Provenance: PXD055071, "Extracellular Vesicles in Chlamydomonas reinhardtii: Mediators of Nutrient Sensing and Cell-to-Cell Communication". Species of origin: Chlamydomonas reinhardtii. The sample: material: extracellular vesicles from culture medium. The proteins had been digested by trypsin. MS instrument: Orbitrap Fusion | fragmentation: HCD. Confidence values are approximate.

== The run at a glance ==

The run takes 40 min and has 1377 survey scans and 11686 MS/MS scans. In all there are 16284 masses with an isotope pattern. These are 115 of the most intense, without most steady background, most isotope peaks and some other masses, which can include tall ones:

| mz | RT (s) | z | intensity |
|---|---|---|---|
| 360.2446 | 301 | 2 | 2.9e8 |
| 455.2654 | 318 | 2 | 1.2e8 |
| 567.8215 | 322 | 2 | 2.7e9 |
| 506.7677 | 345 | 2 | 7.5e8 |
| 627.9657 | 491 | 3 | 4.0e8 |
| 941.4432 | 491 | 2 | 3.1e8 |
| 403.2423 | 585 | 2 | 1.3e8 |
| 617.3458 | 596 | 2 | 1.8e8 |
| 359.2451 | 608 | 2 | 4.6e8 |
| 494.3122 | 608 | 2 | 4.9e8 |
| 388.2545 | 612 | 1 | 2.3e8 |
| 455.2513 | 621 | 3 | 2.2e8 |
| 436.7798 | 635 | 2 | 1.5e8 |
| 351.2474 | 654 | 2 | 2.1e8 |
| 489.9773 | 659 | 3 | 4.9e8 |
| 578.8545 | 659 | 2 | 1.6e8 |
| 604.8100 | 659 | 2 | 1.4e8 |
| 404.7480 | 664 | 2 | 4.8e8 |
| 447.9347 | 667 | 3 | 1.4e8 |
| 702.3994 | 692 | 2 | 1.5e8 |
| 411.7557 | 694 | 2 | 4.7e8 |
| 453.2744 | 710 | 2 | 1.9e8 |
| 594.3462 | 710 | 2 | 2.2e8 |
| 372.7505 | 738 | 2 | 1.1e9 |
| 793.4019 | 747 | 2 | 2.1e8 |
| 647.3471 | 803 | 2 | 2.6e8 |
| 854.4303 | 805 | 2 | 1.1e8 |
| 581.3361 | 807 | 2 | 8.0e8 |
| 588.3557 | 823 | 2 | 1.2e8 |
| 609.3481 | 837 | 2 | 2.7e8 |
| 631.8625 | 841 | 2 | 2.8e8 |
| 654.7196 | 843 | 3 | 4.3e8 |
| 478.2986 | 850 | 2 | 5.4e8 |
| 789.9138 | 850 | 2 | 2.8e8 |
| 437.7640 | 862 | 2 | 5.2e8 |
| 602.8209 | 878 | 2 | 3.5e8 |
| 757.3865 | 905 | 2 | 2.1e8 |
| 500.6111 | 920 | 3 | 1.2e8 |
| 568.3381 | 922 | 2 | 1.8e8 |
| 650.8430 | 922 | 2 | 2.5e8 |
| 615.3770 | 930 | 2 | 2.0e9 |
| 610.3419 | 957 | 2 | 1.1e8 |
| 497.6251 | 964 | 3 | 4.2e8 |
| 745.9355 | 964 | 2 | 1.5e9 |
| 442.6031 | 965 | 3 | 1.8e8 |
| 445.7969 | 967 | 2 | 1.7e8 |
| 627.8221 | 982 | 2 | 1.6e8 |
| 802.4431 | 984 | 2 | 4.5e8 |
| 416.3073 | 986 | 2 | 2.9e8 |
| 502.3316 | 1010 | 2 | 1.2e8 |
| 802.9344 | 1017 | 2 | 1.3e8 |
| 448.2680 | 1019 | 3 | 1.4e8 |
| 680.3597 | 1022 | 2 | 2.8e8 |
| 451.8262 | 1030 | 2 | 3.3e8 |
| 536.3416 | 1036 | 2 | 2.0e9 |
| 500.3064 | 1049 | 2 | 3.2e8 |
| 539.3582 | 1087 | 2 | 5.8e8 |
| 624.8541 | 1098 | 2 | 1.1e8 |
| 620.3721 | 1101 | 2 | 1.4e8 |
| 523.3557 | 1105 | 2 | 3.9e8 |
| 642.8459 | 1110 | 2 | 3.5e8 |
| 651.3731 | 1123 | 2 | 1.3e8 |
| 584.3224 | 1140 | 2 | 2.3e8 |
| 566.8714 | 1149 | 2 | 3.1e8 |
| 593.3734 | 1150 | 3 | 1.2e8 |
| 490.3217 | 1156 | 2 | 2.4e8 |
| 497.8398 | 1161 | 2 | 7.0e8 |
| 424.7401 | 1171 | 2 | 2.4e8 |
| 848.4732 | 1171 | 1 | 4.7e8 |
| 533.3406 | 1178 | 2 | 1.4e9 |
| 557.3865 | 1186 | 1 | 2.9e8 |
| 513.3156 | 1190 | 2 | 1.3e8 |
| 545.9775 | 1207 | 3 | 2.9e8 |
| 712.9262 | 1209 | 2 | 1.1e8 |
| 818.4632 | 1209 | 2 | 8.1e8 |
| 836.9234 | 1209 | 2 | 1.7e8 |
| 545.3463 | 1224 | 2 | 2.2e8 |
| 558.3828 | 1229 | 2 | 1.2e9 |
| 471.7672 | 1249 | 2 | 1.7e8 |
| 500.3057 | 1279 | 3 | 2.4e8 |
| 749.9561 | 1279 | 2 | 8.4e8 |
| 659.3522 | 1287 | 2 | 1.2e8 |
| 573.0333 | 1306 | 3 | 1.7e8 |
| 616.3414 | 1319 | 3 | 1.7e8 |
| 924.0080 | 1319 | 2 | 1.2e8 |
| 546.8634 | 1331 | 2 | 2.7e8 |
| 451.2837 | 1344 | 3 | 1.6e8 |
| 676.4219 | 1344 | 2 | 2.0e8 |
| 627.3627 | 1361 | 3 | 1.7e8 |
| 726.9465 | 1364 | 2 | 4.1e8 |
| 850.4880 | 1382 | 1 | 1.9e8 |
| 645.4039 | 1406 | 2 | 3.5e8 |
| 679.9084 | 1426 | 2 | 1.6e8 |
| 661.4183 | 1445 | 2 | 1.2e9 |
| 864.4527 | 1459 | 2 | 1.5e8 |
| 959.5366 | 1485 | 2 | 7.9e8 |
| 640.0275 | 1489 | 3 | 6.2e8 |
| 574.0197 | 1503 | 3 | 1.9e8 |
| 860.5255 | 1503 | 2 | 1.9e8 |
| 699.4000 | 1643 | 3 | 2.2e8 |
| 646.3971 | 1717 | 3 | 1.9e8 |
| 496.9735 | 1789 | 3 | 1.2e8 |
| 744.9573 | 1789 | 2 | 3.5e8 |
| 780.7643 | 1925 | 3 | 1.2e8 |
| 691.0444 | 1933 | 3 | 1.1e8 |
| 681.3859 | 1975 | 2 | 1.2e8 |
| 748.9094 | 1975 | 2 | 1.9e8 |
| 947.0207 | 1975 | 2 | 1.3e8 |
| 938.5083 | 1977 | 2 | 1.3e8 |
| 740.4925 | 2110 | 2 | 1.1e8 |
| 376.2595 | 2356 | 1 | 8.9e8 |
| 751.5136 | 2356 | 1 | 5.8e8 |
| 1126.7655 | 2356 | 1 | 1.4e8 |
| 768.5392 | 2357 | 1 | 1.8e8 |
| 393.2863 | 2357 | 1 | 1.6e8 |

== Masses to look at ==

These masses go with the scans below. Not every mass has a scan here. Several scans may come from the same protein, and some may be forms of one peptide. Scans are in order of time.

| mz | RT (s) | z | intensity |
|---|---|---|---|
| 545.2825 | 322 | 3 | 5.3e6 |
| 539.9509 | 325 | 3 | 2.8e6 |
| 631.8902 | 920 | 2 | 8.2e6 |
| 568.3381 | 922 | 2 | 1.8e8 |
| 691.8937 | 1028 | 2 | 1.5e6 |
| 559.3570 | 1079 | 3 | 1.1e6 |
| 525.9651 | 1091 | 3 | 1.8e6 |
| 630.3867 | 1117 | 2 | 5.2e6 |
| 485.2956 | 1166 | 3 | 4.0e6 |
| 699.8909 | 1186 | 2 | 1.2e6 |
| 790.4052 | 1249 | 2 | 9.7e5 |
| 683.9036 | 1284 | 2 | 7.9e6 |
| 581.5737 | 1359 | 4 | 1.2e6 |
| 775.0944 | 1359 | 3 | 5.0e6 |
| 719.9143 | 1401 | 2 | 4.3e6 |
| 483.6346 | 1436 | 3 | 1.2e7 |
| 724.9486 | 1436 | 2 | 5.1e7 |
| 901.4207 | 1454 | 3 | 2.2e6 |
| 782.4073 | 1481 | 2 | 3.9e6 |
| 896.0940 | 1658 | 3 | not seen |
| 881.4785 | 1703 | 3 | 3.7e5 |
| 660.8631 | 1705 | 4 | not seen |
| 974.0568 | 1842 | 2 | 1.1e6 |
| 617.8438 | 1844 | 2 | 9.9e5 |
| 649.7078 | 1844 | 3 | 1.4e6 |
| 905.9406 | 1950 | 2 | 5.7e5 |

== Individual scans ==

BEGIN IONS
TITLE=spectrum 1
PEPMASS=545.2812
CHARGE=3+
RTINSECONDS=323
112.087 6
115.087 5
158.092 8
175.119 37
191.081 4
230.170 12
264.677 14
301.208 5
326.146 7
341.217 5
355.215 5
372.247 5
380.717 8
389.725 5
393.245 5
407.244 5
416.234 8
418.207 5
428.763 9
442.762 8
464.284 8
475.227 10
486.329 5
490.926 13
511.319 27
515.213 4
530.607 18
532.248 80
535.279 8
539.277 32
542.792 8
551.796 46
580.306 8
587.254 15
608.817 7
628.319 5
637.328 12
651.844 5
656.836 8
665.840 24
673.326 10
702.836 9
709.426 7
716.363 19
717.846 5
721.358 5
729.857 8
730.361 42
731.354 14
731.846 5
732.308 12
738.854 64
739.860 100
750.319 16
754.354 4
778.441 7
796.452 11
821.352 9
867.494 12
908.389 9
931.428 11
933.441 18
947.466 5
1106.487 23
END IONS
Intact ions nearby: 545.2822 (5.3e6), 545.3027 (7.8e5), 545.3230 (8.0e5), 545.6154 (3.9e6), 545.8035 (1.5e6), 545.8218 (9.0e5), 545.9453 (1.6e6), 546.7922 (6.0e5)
Marked peaks: 175.119 -> y1, 418.207 -> y4, 475.227 -> y5, 532.248 -> y6, 750.319 -> y7, 821.352 -> y8, 908.389 -> y9, 1106.487 -> y11, 301.208 -> b1, 372.247 -> b2, 264.677 -> b3^2, 407.244 -> b6^2, 442.762 -> b7^2, 551.796 -> b8^2, 580.306 -> b9^2, 608.817 -> b10^2, 637.328 -> b11^2, 665.840 -> b12^2, 730.361 -> b13^2, 158.092 -> y1-17, 732.308 -> y7-18, 511.319 -> b3-17, 709.426 -> b5-17, 355.215 -> b5-17^2, 796.452 -> b6-17, 867.494 -> b7-17, 542.792 -> b8-18^2, 628.319 -> b11-18^2, 656.836 -> b12-18^2, 721.358 -> b13-18^2, 539.277 -> precursor-18^3, 112.087 -> immonium R-17, 230.170 -> tag ion
Hits:
- (tmt)-AARPTSAW(diox)GGGGER	0.90
Source protein: Ion transport domain-containing protein (CHLRE_10g434600v5, A0A2K3DA34)

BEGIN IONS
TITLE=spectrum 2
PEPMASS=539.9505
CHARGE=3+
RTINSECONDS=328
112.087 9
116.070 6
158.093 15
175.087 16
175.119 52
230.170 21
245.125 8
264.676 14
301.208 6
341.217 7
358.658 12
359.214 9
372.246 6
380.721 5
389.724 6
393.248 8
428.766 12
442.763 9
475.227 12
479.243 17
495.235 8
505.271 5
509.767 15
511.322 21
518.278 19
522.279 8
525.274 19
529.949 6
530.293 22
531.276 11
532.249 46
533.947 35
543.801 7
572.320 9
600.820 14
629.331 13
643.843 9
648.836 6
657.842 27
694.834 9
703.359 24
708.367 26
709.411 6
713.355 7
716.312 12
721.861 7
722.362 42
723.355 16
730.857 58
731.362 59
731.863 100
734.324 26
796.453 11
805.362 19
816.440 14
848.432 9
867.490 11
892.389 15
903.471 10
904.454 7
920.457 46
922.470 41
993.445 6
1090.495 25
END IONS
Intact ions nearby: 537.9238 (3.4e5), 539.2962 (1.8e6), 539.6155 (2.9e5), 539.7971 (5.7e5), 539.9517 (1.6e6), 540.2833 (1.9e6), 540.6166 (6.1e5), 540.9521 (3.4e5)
Against scan 1, this peptide measures about 15.99 Da lighter. Recurring here: that scan's b1, b2, b3^2, b7^2, y1, y5 and y6. Moved by the same mass, divided by the ion's charge: scan 1's b8^2 to 543.801, b10^2 to 600.820, b11^2 to 629.331, b12^2 to 657.842, b13^2 to 722.362.
Marked peaks: 175.119 -> y1, 475.227 -> y5, 532.249 -> y6, 734.324 -> y7, 805.362 -> y8, 892.389 -> y9, 993.445 -> y10, 1090.495 -> y11, 301.208 -> b1, 372.246 -> b2, 264.676 -> b3^2, 442.763 -> b7^2, 543.801 -> b8^2, 600.820 -> b10^2, 629.331 -> b11^2, 657.842 -> b12^2, 722.362 -> b13^2, 158.093 -> y1-17, 716.312 -> y7-18, 358.658 -> y7-18^2, 511.322 -> b3-17, 796.453 -> b6-17, 867.490 -> b7-17, 648.836 -> b12-18^2, 713.355 -> b13-18^2, 533.947 -> precursor-18^3, 112.087 -> immonium R-17, 230.170 -> tag ion
Hits:
- (tmt)-AARPTSAW(ox)GGGGER	0.90
Source protein: Ion transport domain-containing protein (CHLRE_10g434600v5, A0A2K3DA34)

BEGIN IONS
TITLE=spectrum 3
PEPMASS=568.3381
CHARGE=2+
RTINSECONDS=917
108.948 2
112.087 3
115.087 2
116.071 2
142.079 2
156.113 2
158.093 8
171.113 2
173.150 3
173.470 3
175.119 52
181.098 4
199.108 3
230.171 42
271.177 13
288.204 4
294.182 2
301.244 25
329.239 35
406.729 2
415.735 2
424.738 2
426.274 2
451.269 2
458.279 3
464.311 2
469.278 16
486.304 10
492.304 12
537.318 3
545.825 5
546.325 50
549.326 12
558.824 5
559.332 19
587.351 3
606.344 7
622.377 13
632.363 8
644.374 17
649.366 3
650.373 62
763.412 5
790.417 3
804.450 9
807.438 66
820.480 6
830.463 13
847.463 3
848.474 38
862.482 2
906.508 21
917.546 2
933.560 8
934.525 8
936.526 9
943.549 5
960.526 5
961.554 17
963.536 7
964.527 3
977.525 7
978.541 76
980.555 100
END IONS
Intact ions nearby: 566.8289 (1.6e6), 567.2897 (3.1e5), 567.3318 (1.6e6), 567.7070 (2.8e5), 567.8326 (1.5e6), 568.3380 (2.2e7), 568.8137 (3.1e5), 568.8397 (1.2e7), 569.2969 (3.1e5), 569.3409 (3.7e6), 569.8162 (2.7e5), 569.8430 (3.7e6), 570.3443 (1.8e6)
Marked peaks: 175.119 -> y1, 288.204 -> y2, 486.304 -> y4, 587.351 -> y5, 294.182 -> y5^2, 644.374 -> y6, 807.438 -> y7, 329.239 -> b1, 492.304 -> b2, 549.326 -> b3, 650.373 -> b4, 848.474 -> b6, 961.554 -> b7, 158.093 -> y1-17, 271.177 -> y2-17, 469.278 -> y4-17, 790.417 -> y7-17, 632.363 -> b4-18, 830.463 -> b6-18, 943.549 -> b7-18, 301.244 -> a1, 464.311 -> a2, 622.377 -> a4, 820.480 -> a6, 933.560 -> a7, 559.332 -> precursor-18^2, 171.113 -> int(TP-28), 181.098 -> int(TP-18), 199.108 -> int(TP), 112.087 -> immonium R-17, 230.171 -> tag ion
Hits:
- (tmt)-VYGTPTLR	0.99
Source protein: Ion transport domain-containing protein (CHLRE_10g434600v5, A0A2K3DA34)

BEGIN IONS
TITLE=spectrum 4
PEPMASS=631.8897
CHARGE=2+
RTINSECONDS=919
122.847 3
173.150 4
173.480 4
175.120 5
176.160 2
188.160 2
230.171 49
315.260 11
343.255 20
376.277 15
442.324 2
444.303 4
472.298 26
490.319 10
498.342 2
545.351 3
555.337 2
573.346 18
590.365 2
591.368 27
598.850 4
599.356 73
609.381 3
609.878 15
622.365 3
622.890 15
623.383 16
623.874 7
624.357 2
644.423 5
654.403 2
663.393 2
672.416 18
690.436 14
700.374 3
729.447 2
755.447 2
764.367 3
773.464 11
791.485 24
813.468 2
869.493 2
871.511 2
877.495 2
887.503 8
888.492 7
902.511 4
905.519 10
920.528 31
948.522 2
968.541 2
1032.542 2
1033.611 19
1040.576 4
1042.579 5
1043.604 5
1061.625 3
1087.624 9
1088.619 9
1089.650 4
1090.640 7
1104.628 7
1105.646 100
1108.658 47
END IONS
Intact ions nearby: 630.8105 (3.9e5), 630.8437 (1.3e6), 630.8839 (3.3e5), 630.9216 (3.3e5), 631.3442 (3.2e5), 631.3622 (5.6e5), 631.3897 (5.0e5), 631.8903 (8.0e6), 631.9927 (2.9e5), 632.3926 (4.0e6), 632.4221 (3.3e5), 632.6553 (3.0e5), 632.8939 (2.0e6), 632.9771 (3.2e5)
Marked peaks: 376.277 -> y1, 490.319 -> y2, 591.368 -> y3, 690.436 -> y4, 791.485 -> y5, 920.528 -> y6, 343.255 -> b1, 472.298 -> b2, 573.346 -> b3, 672.416 -> b4, 773.464 -> b5, 887.503 -> b6, 902.511 -> y6-18, 555.337 -> b3-18, 654.403 -> b4-18, 755.447 -> b5-18, 869.493 -> b6-18, 315.260 -> a1, 444.303 -> a2, 545.351 -> a3, 644.423 -> a4, 622.890 -> precursor-18^2, 623.383 -> precursor-17^2, 230.171 -> tag ion
Hits:
- (tmt)-LETVTNK(tmt)	0.99
Source protein: SAM domain-containing protein (CHLRE_10g419950v5, A0A2K3D937)

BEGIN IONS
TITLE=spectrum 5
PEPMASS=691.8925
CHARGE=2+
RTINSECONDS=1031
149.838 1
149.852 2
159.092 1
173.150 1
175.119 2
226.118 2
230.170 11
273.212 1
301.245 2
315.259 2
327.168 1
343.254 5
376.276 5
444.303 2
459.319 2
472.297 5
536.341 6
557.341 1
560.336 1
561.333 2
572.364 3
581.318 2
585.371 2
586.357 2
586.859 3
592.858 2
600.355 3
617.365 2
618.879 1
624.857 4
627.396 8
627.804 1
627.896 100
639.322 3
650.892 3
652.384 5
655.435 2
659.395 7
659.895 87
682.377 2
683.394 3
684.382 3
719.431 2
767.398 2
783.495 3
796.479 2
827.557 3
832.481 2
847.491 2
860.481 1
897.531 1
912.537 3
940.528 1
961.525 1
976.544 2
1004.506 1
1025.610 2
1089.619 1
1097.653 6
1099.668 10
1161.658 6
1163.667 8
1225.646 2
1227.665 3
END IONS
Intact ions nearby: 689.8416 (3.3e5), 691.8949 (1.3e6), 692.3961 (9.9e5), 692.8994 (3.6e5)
Marked peaks: 376.276 -> y1, 343.254 -> b1, 472.297 -> b2, 600.355 -> b3, 860.481 -> b5, 719.431 -> y4-64, 847.491 -> y5-64, 683.394 -> b4-64, 796.479 -> b5-64, 315.259 -> a1, 444.303 -> a2, 572.364 -> a3, 832.481 -> a5, 659.895 -> precursor-64^2, 230.170 -> tag ion
Hits:
- (tmt)-LEQM(ox)LM(ox)K(tmt)	0.90
Source protein: Ion transport domain-containing protein (CHLRE_10g434600v5, A0A2K3DA34)

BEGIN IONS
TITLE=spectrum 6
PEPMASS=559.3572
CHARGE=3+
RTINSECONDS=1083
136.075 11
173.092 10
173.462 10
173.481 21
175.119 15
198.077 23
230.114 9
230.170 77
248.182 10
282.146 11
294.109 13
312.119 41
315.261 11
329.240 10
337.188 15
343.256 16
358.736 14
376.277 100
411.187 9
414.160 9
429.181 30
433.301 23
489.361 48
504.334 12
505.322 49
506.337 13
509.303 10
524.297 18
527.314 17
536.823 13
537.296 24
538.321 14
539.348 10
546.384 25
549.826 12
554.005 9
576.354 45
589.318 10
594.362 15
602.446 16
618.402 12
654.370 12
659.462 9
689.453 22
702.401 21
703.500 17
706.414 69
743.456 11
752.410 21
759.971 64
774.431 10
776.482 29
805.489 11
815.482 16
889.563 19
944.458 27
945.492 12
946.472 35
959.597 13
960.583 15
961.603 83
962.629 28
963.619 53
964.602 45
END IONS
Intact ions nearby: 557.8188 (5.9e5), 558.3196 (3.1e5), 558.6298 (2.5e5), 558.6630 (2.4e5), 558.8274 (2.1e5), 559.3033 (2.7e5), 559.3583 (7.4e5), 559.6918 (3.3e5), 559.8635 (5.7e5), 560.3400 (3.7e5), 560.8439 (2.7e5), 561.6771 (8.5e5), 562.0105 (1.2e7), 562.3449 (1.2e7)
Marked peaks: 376.277 -> y1, 489.361 -> y2, 602.446 -> y3, 659.462 -> y4, 889.563 -> y6, 960.583 -> y7, 358.736 -> b2^2, 509.303 -> b5^2, 594.362 -> b7^2, 230.170 -> tag ion
Hits:
- (tmt)-K(tmt)EATEGLLK(tmt)	0.99
Source protein: ATP syntase-associated protein ASA1 (Asa1, Q85KI7)

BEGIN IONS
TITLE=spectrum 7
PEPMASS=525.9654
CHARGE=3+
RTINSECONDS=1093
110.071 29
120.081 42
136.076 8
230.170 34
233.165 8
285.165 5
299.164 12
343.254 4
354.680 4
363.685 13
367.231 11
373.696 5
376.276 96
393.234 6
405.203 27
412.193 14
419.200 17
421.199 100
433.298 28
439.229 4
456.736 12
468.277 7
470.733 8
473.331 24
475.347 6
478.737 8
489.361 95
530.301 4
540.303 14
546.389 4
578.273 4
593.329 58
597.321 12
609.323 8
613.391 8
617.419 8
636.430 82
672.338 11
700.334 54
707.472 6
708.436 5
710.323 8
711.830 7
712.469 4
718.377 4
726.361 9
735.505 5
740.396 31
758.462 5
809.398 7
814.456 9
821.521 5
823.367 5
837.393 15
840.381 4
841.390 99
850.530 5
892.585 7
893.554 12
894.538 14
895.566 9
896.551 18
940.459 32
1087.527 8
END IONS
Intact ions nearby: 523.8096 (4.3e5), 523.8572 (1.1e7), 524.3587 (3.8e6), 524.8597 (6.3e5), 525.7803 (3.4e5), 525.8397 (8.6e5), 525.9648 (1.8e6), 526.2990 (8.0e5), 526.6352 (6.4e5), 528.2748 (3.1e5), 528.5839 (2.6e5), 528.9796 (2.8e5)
Marked peaks: 376.276 -> y1, 489.361 -> y2, 636.430 -> y3, 735.505 -> y4, 850.530 -> y5, 367.231 -> b1, 468.277 -> b2, 597.321 -> b3, 299.164 -> b3^2, 726.361 -> b4, 363.685 -> b4^2, 841.390 -> b5, 421.199 -> b5^2, 940.459 -> b6, 470.733 -> b6^2, 1087.527 -> b7, 354.680 -> b4-18^2, 412.193 -> b5-18^2, 110.071 -> immonium H, 120.081 -> immonium F, 230.170 -> tag ion
Hits:
- (tmt)-HTEEDVFLK(tmt)	0.99
Source protein: Ion transport domain-containing protein (CHLRE_10g434600v5, A0A2K3DA34)
Probably co-isolated: (tmt)-YFC(cam)HFC(cam)GK(tmt)/3 at m/z 526.27, with 433.298 -> y2, 540.303 -> b2, 593.329 -> y3, 700.334 -> b3, 740.396 -> y4, 837.393 -> b4

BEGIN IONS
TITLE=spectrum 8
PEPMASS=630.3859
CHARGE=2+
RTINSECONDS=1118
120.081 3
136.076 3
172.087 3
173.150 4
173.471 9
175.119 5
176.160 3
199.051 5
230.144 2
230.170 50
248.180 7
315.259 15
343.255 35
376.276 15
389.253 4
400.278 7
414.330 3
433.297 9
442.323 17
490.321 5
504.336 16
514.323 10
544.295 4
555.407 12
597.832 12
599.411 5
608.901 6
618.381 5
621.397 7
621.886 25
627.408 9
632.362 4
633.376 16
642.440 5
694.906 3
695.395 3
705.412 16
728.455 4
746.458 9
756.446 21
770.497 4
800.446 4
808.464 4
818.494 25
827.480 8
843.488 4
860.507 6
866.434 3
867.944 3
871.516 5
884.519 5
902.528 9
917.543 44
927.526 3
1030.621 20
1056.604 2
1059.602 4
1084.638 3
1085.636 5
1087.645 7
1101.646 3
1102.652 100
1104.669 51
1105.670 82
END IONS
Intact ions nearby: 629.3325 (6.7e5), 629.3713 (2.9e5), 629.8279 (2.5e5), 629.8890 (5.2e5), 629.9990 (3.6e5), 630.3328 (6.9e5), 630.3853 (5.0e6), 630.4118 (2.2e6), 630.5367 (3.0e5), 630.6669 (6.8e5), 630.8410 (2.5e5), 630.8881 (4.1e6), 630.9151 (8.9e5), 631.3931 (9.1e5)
Marked peaks: 376.276 -> y1, 433.297 -> y2, 504.336 -> y3, 633.376 -> y4, 746.458 -> y5, 860.507 -> y6, 917.543 -> y7, 343.255 -> b1, 400.278 -> b2, 514.323 -> b3, 627.408 -> b4, 756.446 -> b5, 827.480 -> b6, 884.519 -> b7, 728.455 -> y5-18, 843.488 -> y6-17, 315.259 -> a1, 599.411 -> a4, 621.886 -> precursor-17^2, 230.170 -> tag ion
Hits:
- (tmt)-LGNLEAGK(tmt)	0.90
Source protein: SAM domain-containing protein (CHLRE_10g419950v5, A0A2K3D937)
Probably co-isolated: (tmt)-LVLSQNK(tmt)/2 at m/z 630.41, with 442.323 -> b2, 490.321 -> y2, 555.407 -> b3, 618.381 -> y3, 642.440 -> b4, 705.412 -> y4, 770.497 -> b5, 818.494 -> y5

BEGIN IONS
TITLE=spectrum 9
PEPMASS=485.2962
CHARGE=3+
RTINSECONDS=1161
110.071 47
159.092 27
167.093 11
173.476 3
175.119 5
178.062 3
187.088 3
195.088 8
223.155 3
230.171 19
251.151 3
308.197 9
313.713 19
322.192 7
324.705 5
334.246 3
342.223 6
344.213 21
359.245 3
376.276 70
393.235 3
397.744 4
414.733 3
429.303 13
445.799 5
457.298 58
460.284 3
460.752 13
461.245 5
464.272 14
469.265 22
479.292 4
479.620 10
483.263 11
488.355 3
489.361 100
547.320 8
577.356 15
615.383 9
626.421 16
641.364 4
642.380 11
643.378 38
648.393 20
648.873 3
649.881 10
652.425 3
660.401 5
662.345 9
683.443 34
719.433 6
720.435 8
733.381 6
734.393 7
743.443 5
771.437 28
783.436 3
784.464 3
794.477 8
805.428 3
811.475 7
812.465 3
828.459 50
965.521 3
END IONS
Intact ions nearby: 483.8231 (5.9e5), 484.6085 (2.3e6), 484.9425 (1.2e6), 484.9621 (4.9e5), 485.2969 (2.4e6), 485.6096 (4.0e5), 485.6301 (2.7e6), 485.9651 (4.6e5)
Marked peaks: 376.276 -> y1, 489.361 -> y2, 626.421 -> y3, 313.713 -> y3^2, 683.443 -> y4, 342.223 -> y4^2, 344.213 -> b1, 457.298 -> b2, 643.378 -> b3, 771.437 -> b4, 828.459 -> b5, 965.521 -> b6, 483.263 -> b6^2, 794.477 -> y5-17, 397.744 -> y5-17^2, 547.320 -> y7-17^2, 429.303 -> a2, 615.383 -> a3, 743.443 -> a4, 479.292 -> precursor-18^3, 479.620 -> precursor-17^3, 167.093 -> int(GH-28), 195.088 -> int(GH), 223.155 -> int(HL-28), 251.151 -> int(HL), 110.071 -> immonium H, 159.092 -> immonium W, 230.171 -> tag ion
Hits:
- (tmt)-NLWQGHLK(tmt)	0.99
Source protein: Ion transport domain-containing protein (CHLRE_10g434600v5, A0A2K3DA34)
Probably co-isolated: (tmt)-YAIAAADSTALR/3 at m/z 484.61, with 175.119 -> y1, 464.272 -> b2, 577.356 -> b3, 648.393 -> b4, 662.345 -> y6, 719.433 -> b5, 733.381 -> y7

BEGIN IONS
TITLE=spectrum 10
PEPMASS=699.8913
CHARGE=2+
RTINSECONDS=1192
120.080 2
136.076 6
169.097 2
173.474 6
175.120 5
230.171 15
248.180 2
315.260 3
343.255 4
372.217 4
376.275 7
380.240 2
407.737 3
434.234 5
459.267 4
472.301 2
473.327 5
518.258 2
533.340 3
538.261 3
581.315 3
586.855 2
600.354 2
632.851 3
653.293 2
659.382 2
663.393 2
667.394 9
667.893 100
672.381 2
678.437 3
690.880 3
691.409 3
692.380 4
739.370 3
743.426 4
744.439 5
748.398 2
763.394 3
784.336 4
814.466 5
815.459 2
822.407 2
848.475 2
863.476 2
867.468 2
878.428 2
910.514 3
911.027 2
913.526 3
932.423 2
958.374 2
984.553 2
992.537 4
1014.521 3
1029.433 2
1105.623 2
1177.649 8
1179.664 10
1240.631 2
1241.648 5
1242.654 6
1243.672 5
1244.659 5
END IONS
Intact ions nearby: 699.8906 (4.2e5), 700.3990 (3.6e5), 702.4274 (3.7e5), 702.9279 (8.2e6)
Marked peaks: 376.275 -> y1, 343.255 -> b1, 472.301 -> b2, 600.354 -> b3, 763.394 -> b4, 315.260 -> a1, 667.893 -> precursor-64^2, 690.880 -> precursor-18^2, 230.171 -> tag ion
Hits:
- (tmt)-LEQM(diox)LM(ox)K(tmt)	0.40
- another sequence or form	0.60
Source protein: Ion transport domain-containing protein (CHLRE_10g434600v5, A0A2K3DA34), if the peptide is right

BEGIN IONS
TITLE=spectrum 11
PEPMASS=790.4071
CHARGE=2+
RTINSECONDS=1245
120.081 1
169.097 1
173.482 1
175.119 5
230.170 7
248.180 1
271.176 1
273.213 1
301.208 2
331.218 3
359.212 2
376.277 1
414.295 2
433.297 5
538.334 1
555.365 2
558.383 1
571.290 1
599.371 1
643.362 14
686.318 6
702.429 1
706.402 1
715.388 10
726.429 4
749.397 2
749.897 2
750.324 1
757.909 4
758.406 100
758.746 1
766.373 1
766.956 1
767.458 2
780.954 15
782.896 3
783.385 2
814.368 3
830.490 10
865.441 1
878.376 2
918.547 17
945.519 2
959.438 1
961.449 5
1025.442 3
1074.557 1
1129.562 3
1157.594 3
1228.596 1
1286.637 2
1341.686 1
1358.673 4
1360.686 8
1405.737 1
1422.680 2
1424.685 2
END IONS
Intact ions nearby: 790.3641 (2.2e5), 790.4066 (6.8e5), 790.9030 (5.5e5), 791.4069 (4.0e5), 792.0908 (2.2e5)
Marked peaks: 175.119 -> y1, 555.365 -> y5, 702.429 -> y6, 830.490 -> y7, 945.519 -> y8, 1074.557 -> y9, 359.212 -> b1, 750.324 -> b4, 878.376 -> b5, 1025.442 -> b6, 271.176 -> y2-17, 538.334 -> y5-17, 1157.594 -> y10-64, 571.290 -> b3-64, 686.318 -> b4-64, 961.449 -> b6-64, 1341.686 -> b10-64, 331.218 -> a1, 758.406 -> precursor-64^2, 120.081 -> immonium F, 230.170 -> tag ion
Hits:
- (tmt)-EM(ox)EDQFPAVIR	0.90
Source protein: Ion transport domain-containing protein (CHLRE_10g434600v5, A0A2K3DA34)

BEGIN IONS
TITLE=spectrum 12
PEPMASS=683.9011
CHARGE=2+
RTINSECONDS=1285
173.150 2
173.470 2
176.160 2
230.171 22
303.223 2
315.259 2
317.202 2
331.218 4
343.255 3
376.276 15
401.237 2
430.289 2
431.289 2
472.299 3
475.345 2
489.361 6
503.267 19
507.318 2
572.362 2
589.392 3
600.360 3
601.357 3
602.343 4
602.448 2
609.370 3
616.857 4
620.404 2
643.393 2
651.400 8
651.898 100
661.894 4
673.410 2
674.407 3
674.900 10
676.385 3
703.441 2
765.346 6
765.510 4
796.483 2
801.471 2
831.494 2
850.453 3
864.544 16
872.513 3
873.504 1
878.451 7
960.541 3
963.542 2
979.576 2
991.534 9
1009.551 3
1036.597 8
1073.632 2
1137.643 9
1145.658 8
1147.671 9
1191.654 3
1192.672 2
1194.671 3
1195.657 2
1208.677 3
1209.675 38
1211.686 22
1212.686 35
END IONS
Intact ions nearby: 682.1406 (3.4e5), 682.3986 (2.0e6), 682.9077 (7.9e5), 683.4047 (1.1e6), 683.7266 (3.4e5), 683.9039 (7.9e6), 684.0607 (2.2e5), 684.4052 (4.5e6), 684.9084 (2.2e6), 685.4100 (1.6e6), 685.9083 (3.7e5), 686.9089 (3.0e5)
Compared with scan 5, the neutral mass is about 15.98 Da lighter. Shared peaks include that scan's b1, b2, b3 and y1.
Marked peaks: 376.276 -> y1, 507.318 -> y2, 620.404 -> y3, 343.255 -> b1, 472.299 -> b2, 600.360 -> b3, 703.441 -> y4-64, 831.494 -> y5-64, 960.541 -> y6-64, 796.483 -> b5-64, 315.259 -> a1, 572.362 -> a3, 651.898 -> precursor-64^2, 674.900 -> precursor-18^2, 230.171 -> tag ion
Hits:
- (tmt)-LEQM(ox)LMK(tmt)	0.90
Source protein: Ion transport domain-containing protein (CHLRE_10g434600v5, A0A2K3DA34)

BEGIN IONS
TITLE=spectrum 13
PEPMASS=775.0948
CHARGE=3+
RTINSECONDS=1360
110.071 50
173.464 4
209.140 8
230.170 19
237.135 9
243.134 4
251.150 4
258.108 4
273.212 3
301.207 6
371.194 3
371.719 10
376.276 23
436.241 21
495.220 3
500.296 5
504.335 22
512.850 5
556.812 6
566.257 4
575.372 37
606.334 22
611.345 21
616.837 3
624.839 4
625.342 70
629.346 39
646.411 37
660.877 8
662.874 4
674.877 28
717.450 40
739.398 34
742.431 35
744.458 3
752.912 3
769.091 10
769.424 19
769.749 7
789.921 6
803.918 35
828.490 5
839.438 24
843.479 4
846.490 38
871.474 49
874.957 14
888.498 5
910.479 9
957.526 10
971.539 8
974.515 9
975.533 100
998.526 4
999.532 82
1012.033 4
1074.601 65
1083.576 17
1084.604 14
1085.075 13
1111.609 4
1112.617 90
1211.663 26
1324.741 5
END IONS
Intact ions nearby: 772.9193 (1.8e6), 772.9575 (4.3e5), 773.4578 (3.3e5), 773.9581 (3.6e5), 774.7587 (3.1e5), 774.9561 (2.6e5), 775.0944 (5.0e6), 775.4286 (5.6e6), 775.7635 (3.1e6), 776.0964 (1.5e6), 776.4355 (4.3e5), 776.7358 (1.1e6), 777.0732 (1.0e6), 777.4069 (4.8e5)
Marked peaks: 376.276 -> y1, 504.335 -> y2, 575.372 -> y3, 646.411 -> y4, 717.450 -> y5, 846.490 -> y6, 975.533 -> y7, 1074.601 -> y8, 1211.663 -> y9, 606.334 -> y9^2, 1324.741 -> y10, 662.874 -> y10^2, 1012.033 -> y17^2, 301.207 -> b1, 629.346 -> b5, 742.431 -> b6, 871.474 -> b7, 999.532 -> b8, 1112.617 -> b9, 625.342 -> b10^2, 674.877 -> b11^2, 739.398 -> b12^2, 803.918 -> b13^2, 839.438 -> b14^2, 874.957 -> b15^2, 910.479 -> b16^2, 957.526 -> y7-18, 273.212 -> a1, 843.479 -> a7, 971.539 -> a8, 769.091 -> precursor-18^3, 769.424 -> precursor-17^3, 209.140 -> int(HV-28), 237.135 -> int(HV), 243.134 -> int(EL), 251.150 -> int(LH), 258.108 -> int(EQ), 371.194 -> int(LEQ), 495.220 -> int(HVEE), 110.071 -> immonium H, 230.170 -> tag ion
Hits:
- (tmt)-AAGAELEQLHVEEAAAQK(tmt)	0.99
Source protein: SAM domain-containing protein (CHLRE_10g419950v5, A0A2K3D937)

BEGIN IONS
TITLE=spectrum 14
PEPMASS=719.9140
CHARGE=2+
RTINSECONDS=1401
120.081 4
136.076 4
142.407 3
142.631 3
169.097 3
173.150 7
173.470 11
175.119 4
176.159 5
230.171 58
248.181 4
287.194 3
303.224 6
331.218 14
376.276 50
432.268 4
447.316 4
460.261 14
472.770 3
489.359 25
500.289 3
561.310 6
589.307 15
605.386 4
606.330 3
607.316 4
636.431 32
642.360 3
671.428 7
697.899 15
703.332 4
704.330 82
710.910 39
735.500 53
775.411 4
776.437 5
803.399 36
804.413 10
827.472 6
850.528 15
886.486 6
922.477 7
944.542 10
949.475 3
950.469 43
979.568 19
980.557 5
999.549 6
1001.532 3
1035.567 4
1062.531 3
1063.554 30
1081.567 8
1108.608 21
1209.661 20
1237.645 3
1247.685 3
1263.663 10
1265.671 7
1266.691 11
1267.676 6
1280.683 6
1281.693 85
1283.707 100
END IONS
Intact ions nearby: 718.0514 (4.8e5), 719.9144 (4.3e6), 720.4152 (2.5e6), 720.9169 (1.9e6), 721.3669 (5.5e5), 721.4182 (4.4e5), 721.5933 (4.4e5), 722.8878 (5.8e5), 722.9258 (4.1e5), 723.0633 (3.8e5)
Compared with scan 7, the neutral mass is about 137.06 Da lighter. Shared peaks include that scan's y1, y2, y3, y4 and y5. Shifted by that mass: that scan's b2 to 331.218 (b1 here), b3 to 460.261 (b2 here), b4 to 589.307 (b3 here), b5 to 704.330 (b4 here), b6 to 803.399 (b5 here).
Marked peaks: 376.276 -> y1, 489.359 -> y2, 636.431 -> y3, 735.500 -> y4, 850.528 -> y5, 979.568 -> y6, 1108.608 -> y7, 331.218 -> b1, 460.261 -> b2, 589.307 -> b3, 704.330 -> b4, 803.399 -> b5, 950.469 -> b6, 1063.554 -> b7, 303.224 -> a1, 432.268 -> a2, 561.310 -> a3, 922.477 -> a6, 710.910 -> precursor-18^2, 120.081 -> immonium F, 230.171 -> tag ion
Hits:
- (tmt)-TEEDVFLK(tmt)	0.99
Source protein: Ion transport domain-containing protein (CHLRE_10g434600v5, A0A2K3DA34)

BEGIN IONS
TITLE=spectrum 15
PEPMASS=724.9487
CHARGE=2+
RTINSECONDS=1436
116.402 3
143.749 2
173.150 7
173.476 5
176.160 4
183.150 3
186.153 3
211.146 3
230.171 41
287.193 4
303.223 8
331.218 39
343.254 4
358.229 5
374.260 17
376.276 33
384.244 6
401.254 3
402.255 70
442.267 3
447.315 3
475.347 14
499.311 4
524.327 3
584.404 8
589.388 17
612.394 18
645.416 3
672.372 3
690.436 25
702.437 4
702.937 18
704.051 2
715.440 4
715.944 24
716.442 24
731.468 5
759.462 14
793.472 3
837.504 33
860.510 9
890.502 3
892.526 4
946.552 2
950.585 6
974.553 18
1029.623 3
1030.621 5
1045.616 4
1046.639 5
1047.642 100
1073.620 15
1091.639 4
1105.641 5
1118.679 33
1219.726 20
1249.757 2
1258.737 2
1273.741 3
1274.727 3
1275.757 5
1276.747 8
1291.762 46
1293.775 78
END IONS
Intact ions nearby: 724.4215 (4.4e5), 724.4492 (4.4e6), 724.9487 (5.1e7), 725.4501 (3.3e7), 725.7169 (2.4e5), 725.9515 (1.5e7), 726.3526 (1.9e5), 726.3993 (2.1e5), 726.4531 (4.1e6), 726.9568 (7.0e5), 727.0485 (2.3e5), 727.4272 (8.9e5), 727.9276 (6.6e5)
Marked peaks: 376.276 -> y1, 475.347 -> y2, 589.388 -> y3, 690.436 -> y4, 837.504 -> y5, 950.585 -> y6, 1047.642 -> y7, 524.327 -> y7^2, 1118.679 -> y8, 331.218 -> b1, 402.255 -> b2, 499.311 -> b3, 612.394 -> b4, 759.462 -> b5, 860.510 -> b6, 974.553 -> b7, 1073.620 -> b8, 1029.623 -> y7-18, 1030.621 -> y7-17, 384.244 -> b2-18, 303.223 -> a1, 374.260 -> a2, 731.468 -> a5, 946.552 -> a7, 715.944 -> precursor-18^2, 716.442 -> precursor-17^2, 183.150 -> int(PI-28), 211.146 -> int(PI), 672.372 -> int(PIFTNV), 230.171 -> tag ion
Hits:
- (tmt)-TAPIFTNVK(tmt)	0.99
Source protein: Ion transport domain-containing protein (CHLRE_10g434600v5, A0A2K3DA34)

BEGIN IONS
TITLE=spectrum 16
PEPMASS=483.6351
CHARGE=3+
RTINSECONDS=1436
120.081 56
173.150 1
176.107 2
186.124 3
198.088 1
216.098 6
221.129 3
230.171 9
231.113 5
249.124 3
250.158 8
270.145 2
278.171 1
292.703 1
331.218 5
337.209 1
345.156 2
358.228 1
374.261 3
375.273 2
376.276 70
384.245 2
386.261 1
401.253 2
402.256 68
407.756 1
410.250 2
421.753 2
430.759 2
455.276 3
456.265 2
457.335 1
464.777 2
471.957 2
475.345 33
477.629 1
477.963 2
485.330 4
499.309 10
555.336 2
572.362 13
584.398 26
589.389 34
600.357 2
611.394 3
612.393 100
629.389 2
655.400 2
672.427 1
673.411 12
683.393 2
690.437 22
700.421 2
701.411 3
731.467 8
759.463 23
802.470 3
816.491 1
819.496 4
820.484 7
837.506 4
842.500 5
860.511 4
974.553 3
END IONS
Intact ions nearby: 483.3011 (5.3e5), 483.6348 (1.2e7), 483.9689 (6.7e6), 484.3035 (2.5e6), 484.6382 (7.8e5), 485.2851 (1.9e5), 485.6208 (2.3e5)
Same neutral mass as scan 15, in a different charge state and at about the same time. Shared peaks include that scan's b5, b6, b7, y1, y2, y3, y4 and y5.
Marked peaks: 376.276 -> y1, 475.345 -> y2, 589.389 -> y3, 690.437 -> y4, 837.506 -> y5, 331.218 -> b1, 402.256 -> b2, 499.309 -> b3, 612.393 -> b4, 759.463 -> b5, 860.511 -> b6, 974.553 -> b7, 457.335 -> y2-18, 572.362 -> y3-17, 672.427 -> y4-18, 673.411 -> y4-17, 337.209 -> y4-17^2, 819.496 -> y5-18, 820.484 -> y5-17, 410.250 -> y5-18^2, 384.245 -> b2-18, 842.500 -> b6-18, 374.261 -> a2, 584.398 -> a4, 731.467 -> a5, 477.629 -> precursor-18^3, 477.963 -> precursor-17^3, 198.088 -> int(TN-18), 216.098 -> int(TN), 221.129 -> int(FT-28), 231.113 -> int(FT-18), 249.124 -> int(FT), 120.081 -> immonium F, 230.171 -> tag ion
Hits:
- (tmt)-TAPIFTNVK(tmt)	0.99
Source protein: Ion transport domain-containing protein (CHLRE_10g434600v5, A0A2K3DA34)

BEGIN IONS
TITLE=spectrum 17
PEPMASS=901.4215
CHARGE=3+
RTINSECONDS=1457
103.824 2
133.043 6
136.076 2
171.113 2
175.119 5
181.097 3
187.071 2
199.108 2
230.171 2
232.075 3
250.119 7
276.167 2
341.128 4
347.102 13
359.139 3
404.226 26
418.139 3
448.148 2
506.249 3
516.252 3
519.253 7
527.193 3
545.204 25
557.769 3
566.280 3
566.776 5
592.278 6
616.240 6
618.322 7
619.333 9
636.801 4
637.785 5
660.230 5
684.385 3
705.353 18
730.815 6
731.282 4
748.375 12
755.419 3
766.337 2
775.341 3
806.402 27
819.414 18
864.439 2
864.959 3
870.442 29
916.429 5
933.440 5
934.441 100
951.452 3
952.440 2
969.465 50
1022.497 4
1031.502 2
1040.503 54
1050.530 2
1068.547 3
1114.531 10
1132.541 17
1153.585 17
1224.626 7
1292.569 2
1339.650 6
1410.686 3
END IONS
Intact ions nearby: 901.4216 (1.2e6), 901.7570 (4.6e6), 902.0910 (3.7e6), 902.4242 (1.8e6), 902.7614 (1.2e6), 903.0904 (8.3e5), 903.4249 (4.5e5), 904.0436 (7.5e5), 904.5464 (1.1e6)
Marked peaks: 175.119 -> y1, 276.167 -> y2, 404.226 -> y4, 519.253 -> y5, 618.322 -> y6, 705.353 -> y7, 806.402 -> y8, 969.465 -> y9, 1040.503 -> y10, 1153.585 -> y11, 1224.626 -> y12, 1339.650 -> y13, 1410.686 -> y14, 506.249 -> b2, 619.333 -> b3, 748.375 -> b4, 819.414 -> b5, 934.441 -> b6, 1031.502 -> b7, 1132.541 -> b8, 1292.569 -> b9, 951.452 -> y9-18, 952.440 -> y9-17, 1022.497 -> y10-18, 755.419 -> b5-64, 870.442 -> b6-64, 916.429 -> b6-18, 1068.547 -> b8-64, 1114.531 -> b8-18, 171.113 -> int(PT-28), 181.097 -> int(PT-18), 187.071 -> int(AD), 199.108 -> int(PT), 232.075 -> int(C(cam)A), 341.128 -> int(PTC(cam)-18), 347.102 -> int(C(cam)AD), 359.139 -> int(PTC(cam)), 418.139 -> int(C(cam)ADA), 448.148 -> int(TC(cam)AD), 545.204 -> int(PTC(cam)AD), 616.240 -> int(PTC(cam)ADA), 133.043 -> immonium C(cam), 136.076 -> immonium Y, 230.171 -> tag ion
Hits:
- (tmt)-M(ox)EIEADPTC(cam)ADALAYTSVDGATR	0.99
Source protein: Pherophorin domain-containing protein (CHLRE_11g481600v5, A8J788)

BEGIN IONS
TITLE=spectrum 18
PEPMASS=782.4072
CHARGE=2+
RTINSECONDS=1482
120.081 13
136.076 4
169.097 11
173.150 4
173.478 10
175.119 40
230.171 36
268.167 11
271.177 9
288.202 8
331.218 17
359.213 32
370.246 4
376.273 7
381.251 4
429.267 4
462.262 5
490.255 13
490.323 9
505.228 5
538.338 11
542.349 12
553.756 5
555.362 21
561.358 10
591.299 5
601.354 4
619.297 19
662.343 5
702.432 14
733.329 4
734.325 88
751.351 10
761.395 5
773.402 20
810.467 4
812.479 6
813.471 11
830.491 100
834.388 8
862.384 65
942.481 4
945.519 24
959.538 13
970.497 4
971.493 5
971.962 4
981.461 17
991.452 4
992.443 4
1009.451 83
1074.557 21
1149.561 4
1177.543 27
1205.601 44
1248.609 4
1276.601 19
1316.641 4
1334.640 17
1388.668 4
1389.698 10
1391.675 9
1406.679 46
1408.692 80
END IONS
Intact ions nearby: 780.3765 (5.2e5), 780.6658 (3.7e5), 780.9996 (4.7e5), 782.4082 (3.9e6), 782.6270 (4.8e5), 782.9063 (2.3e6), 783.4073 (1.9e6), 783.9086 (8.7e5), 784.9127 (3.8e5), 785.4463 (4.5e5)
Compared with scan 11, this peptide measures about 16.00 Da lighter. The peaks in common include that scan's b1, y1, y5, y6, y7, y8 and y9. Moved by the same mass: scan 11's b4 to 734.325, b5 to 862.384, b6 to 1009.451.
Marked peaks: 175.119 -> y1, 288.202 -> y2, 555.362 -> y5, 702.432 -> y6, 830.491 -> y7, 945.519 -> y8, 1074.557 -> y9, 1205.601 -> y10, 359.213 -> b1, 490.255 -> b2, 619.297 -> b3, 734.325 -> b4, 862.384 -> b5, 1009.451 -> b6, 1177.543 -> b8, 1276.601 -> b9, 1389.698 -> b10, 271.177 -> y2-17, 370.246 -> y3-17, 538.338 -> y5-17, 813.471 -> y7-17, 331.218 -> a1, 462.262 -> a2, 591.299 -> a3, 834.388 -> a5, 981.461 -> a6, 1248.609 -> a9, 773.402 -> precursor-18^2, 169.097 -> int(PA), 268.167 -> int(PAV), 381.251 -> int(PAVI), 120.081 -> immonium F, 230.171 -> tag ion
Hits:
- (tmt)-EMEDQFPAVIR	0.99
Source protein: Ion transport domain-containing protein (CHLRE_10g434600v5, A0A2K3DA34)

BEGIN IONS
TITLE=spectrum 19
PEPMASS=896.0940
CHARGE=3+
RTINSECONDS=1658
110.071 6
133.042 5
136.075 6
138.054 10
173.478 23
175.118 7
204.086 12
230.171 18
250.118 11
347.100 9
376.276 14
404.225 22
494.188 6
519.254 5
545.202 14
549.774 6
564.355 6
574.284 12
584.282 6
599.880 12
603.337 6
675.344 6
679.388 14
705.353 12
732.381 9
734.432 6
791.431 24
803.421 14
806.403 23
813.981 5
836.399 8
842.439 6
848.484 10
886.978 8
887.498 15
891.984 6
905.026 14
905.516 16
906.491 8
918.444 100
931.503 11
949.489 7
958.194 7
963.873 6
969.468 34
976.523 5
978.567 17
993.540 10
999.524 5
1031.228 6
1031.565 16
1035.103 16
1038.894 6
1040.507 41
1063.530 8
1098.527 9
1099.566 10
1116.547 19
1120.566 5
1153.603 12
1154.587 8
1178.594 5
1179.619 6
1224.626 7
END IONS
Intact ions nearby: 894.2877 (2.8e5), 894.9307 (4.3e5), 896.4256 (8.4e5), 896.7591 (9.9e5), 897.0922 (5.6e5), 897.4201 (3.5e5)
Compared with scan 17, this peptide measures about 15.98 Da lighter. The peaks in common include that scan's y4, y5, y7, y8, y9, y10, y11 and y12. Shifted by that mass: scan 17's b3 to 603.337, b4 to 732.381, b5 to 803.421, b6 to 918.444, b8 to 1116.547.
Marked peaks: 175.118 -> y1, 404.225 -> y4, 519.254 -> y5, 705.353 -> y7, 806.403 -> y8, 969.468 -> y9, 1040.507 -> y10, 1153.603 -> y11, 1224.626 -> y12, 836.399 -> y16^2, 603.337 -> b3, 732.381 -> b4, 803.421 -> b5, 918.444 -> b6, 1116.547 -> b8, 1098.527 -> b8-18, 545.202 -> int(PTC(cam)AD), 133.042 -> immonium C(cam), 136.075 -> immonium Y, 230.171 -> tag ion
Hits:
- (tmt)-MEIEADPTC(cam)ADALAYTSVDGATR	0.99
Source protein: Pherophorin domain-containing protein (CHLRE_11g481600v5, A8J788)

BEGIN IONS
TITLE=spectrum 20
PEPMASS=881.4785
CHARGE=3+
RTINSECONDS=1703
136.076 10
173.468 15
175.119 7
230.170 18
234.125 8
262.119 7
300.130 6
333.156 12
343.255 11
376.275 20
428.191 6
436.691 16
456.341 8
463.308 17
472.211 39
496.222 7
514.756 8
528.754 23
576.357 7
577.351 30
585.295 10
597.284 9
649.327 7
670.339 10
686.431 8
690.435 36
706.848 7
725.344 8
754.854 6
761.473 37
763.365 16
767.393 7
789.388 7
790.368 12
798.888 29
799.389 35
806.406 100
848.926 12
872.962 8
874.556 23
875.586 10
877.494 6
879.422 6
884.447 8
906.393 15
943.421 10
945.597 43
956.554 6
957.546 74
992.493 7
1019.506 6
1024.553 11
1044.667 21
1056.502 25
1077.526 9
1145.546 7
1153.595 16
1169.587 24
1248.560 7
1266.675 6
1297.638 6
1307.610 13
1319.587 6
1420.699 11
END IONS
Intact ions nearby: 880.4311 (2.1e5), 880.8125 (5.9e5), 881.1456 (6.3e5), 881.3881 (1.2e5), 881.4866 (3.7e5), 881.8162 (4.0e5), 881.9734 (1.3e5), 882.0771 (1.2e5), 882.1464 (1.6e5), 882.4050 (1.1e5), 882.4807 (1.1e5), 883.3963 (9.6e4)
Marked peaks: 376.275 -> y1, 463.308 -> y2, 577.351 -> y3, 690.435 -> y4, 761.473 -> y5, 874.556 -> y6, 945.597 -> y7, 1044.667 -> y8, 597.284 -> b3, 725.344 -> b4, 436.691 -> b5^2, 943.421 -> b6, 472.211 -> b6^2, 1056.502 -> b7, 528.754 -> b7^2, 1169.587 -> b8, 585.295 -> b8^2, 1297.638 -> b9, 649.327 -> b9^2, 763.365 -> b11^2, 798.888 -> b12^2, 879.422 -> b6-64, 754.854 -> b11-17^2, 790.368 -> b12-17^2, 300.130 -> int(NNA), 428.191 -> int(QNNA), 230.170 -> tag ion, 799.389 -> b12^2 iso1
Hits:
- (tmt)-DHDQM(ox)ALIQNNAVALALNSK(tmt) isolated at M+2	0.98
Source protein: Ion transport domain-containing protein (CHLRE_10g434600v5, A0A2K3DA34)

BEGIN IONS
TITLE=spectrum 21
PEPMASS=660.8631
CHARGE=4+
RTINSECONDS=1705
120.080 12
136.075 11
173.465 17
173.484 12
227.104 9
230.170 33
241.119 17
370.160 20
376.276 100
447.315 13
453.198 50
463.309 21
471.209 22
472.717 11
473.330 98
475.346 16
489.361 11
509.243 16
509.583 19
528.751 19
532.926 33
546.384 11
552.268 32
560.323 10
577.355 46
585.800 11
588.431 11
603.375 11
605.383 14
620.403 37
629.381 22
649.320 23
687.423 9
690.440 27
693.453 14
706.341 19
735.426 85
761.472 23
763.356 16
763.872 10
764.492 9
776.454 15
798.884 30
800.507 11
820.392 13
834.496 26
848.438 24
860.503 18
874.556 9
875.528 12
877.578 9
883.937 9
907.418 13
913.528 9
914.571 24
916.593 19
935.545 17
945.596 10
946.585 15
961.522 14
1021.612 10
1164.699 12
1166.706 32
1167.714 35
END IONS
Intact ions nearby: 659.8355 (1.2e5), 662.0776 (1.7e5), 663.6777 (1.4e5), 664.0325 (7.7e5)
Marked peaks: 376.276 -> y1, 463.309 -> y2, 577.355 -> y3, 690.440 -> y4, 761.472 -> y5, 874.556 -> y6, 945.596 -> y7, 528.751 -> b7^2, 649.320 -> b9^2, 706.341 -> b10^2, 763.356 -> b11^2, 798.884 -> b12^2, 883.937 -> b14^2, 560.323 -> y3-17, 230.170 -> tag ion
Hits:
- (tmt)-DHDQM(ox)ALIQNNAVALALNSK(tmt)	0.99
Source protein: Ion transport domain-containing protein (CHLRE_10g434600v5, A0A2K3DA34)

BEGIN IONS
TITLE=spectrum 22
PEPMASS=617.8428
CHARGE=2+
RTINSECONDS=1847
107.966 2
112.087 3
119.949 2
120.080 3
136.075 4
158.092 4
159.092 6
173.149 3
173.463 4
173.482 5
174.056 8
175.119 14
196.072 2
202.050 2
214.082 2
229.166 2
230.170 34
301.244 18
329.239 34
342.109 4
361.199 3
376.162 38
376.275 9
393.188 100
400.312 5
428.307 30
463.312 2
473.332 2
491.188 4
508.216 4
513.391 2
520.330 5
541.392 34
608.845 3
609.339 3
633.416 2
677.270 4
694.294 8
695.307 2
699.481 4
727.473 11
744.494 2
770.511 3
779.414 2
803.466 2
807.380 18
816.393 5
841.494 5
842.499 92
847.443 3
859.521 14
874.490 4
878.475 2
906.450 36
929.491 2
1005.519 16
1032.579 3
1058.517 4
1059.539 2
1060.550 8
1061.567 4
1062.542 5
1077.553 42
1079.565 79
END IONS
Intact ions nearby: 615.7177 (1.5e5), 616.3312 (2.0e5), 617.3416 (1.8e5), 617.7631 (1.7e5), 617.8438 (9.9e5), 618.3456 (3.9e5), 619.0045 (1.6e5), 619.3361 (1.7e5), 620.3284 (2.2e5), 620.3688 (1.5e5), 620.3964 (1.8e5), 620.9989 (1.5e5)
Marked peaks: 175.119 -> y1, 393.188 -> y2, 508.216 -> y3, 694.294 -> y4, 807.380 -> y5, 906.450 -> y6, 329.239 -> b1, 428.307 -> b2, 541.392 -> b3, 727.473 -> b4, 842.499 -> b5, 158.092 -> y1-17, 376.162 -> y2-17, 491.188 -> y3-17, 677.270 -> y4-17, 301.244 -> a1, 400.312 -> a2, 699.481 -> a4, 112.087 -> immonium R-17, 159.092 -> immonium W, 230.170 -> tag ion
Hits:
- (tmt)-VVLWDW(diox)R	0.90
Source protein: Ion transport domain-containing protein (CHLRE_10g434600v5, A0A2K3DA34)

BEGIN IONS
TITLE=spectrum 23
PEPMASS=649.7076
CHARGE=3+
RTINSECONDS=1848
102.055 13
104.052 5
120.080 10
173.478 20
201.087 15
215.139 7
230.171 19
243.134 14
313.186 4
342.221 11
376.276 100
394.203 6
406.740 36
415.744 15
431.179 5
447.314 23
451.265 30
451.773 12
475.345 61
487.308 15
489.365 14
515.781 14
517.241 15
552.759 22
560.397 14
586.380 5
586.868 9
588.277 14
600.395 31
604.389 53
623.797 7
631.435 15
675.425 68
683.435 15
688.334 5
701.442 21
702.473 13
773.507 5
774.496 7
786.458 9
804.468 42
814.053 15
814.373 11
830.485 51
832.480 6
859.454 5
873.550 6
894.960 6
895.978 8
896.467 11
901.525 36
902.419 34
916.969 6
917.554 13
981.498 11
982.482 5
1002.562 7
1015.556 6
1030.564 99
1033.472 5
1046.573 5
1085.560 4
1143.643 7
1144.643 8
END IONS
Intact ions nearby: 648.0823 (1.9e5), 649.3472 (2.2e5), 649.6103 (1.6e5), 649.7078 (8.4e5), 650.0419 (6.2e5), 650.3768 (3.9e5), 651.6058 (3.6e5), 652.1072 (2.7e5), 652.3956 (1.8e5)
Marked peaks: 376.276 -> y1, 475.345 -> y2, 604.389 -> y3, 675.425 -> y4, 804.468 -> y5, 917.554 -> y6, 487.308 -> b3, 600.395 -> b4, 701.442 -> b5, 830.485 -> b6, 901.525 -> b7, 1030.564 -> b8, 1143.643 -> b9, 586.380 -> y3-18, 786.458 -> y5-18, 683.435 -> b5-18, 1002.562 -> a8, 201.087 -> int(EA), 215.139 -> int(LT), 243.134 -> int(EL), 431.179 -> int(TEAE), 102.055 -> immonium E, 230.171 -> tag ion, 1144.643 -> b9 iso1
Hits:
- (tmt)-GSILTEAELEAEVK(tmt)	0.99
Source protein: Ion transport domain-containing protein (CHLRE_10g434600v5, A0A2K3DA34)

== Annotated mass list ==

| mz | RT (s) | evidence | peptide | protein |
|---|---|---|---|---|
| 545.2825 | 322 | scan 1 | (tmt)-AARPTSAW(diox)GGGGER | Ion transport domain-containing protein (A0A2K3DA34) |
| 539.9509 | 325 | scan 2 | (tmt)-AARPTSAW(ox)GGGGER | Ion transport domain-containing protein (A0A2K3DA34) |
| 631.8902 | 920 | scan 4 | (tmt)-LETVTNK(tmt) | SAM domain-containing protein (A0A2K3D937) |
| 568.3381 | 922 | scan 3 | (tmt)-VYGTPTLR | Ion transport domain-containing protein (A0A2K3DA34) |
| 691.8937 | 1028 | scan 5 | (tmt)-LEQM(ox)LM(ox)K(tmt) | Ion transport domain-containing protein (A0A2K3DA34) |
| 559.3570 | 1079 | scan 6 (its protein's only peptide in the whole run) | (tmt)-K(tmt)EATEGLLK(tmt) | Asa1 (rests on one peptide) |
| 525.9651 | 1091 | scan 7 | (tmt)-HTEEDVFLK(tmt) | Ion transport domain-containing protein (A0A2K3DA34) |
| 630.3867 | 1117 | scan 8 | (tmt)-LGNLEAGK(tmt) | SAM domain-containing protein (A0A2K3D937) |
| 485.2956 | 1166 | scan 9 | (tmt)-NLWQGHLK(tmt) | Ion transport domain-containing protein (A0A2K3DA34) |
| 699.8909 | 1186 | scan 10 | (tmt)-LEQM(diox)LM(ox)K(tmt) (only a guess) | Ion transport domain-containing protein (A0A2K3DA34), if the peptide is right |
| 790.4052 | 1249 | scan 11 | (tmt)-EM(ox)EDQFPAVIR | Ion transport domain-containing protein (A0A2K3DA34) |
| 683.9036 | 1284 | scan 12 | (tmt)-LEQM(ox)LMK(tmt) | Ion transport domain-containing protein (A0A2K3DA34) |
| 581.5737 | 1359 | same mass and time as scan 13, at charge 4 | (tmt)-AAGAELEQLHVEEAAAQK(tmt) | SAM domain-containing protein (A0A2K3D937) |
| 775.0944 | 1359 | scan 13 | (tmt)-AAGAELEQLHVEEAAAQK(tmt) | SAM domain-containing protein (A0A2K3D937) |
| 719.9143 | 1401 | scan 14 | (tmt)-TEEDVFLK(tmt) | Ion transport domain-containing protein (A0A2K3DA34) |
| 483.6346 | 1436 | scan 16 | (tmt)-TAPIFTNVK(tmt) | Ion transport domain-containing protein (A0A2K3DA34) |
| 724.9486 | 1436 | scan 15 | (tmt)-TAPIFTNVK(tmt) | Ion transport domain-containing protein (A0A2K3DA34) |
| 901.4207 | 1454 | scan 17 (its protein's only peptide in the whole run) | (tmt)-M(ox)EIEADPTC(cam)ADALAYTSVDGATR | Pherophorin domain-containing protein (A8J788) (rests on one peptide) |
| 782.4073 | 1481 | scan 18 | (tmt)-EMEDQFPAVIR | Ion transport domain-containing protein (A0A2K3DA34) |
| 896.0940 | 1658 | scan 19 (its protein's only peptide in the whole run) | (tmt)-MEIEADPTC(cam)ADALAYTSVDGATR | Pherophorin domain-containing protein (A8J788) (rests on one peptide) |
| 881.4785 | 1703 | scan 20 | (tmt)-DHDQM(ox)ALIQNNAVALALNSK(tmt) isolated at M+2 | Ion transport domain-containing protein (A0A2K3DA34) |
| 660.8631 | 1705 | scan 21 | (tmt)-DHDQM(ox)ALIQNNAVALALNSK(tmt) | Ion transport domain-containing protein (A0A2K3DA34) |
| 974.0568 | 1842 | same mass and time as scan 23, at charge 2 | (tmt)-GSILTEAELEAEVK(tmt) | Ion transport domain-containing protein (A0A2K3DA34) |
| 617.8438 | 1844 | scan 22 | (tmt)-VVLWDW(diox)R | Ion transport domain-containing protein (A0A2K3DA34) |
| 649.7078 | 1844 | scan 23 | (tmt)-GSILTEAELEAEVK(tmt) | Ion transport domain-containing protein (A0A2K3DA34) |
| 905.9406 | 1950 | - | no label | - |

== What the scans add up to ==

- Scans 1, 2, 3, 5, 7, 9, 11, 12, 14, 15, 16, 18, 20, 21, 22 and 23: 11 peptides of Ion transport domain-containing protein (CHLRE_10g434600v5, A0A2K3DA34). These scans cover residues 801-807, 1129-1142, 1222-1241, 1313-1329, 1374-1381, 1646-1654, 1706-1712, 1775-1785 and 1834-1847 of its 1857 residues. Scan 10 may belong here too.
- Scans 4, 8 and 13: 3 peptides of SAM domain-containing protein (CHLRE_10g419950v5, A0A2K3D937). These scans cover residues 246-253, 277-283 and 286-303 of its 576 residues.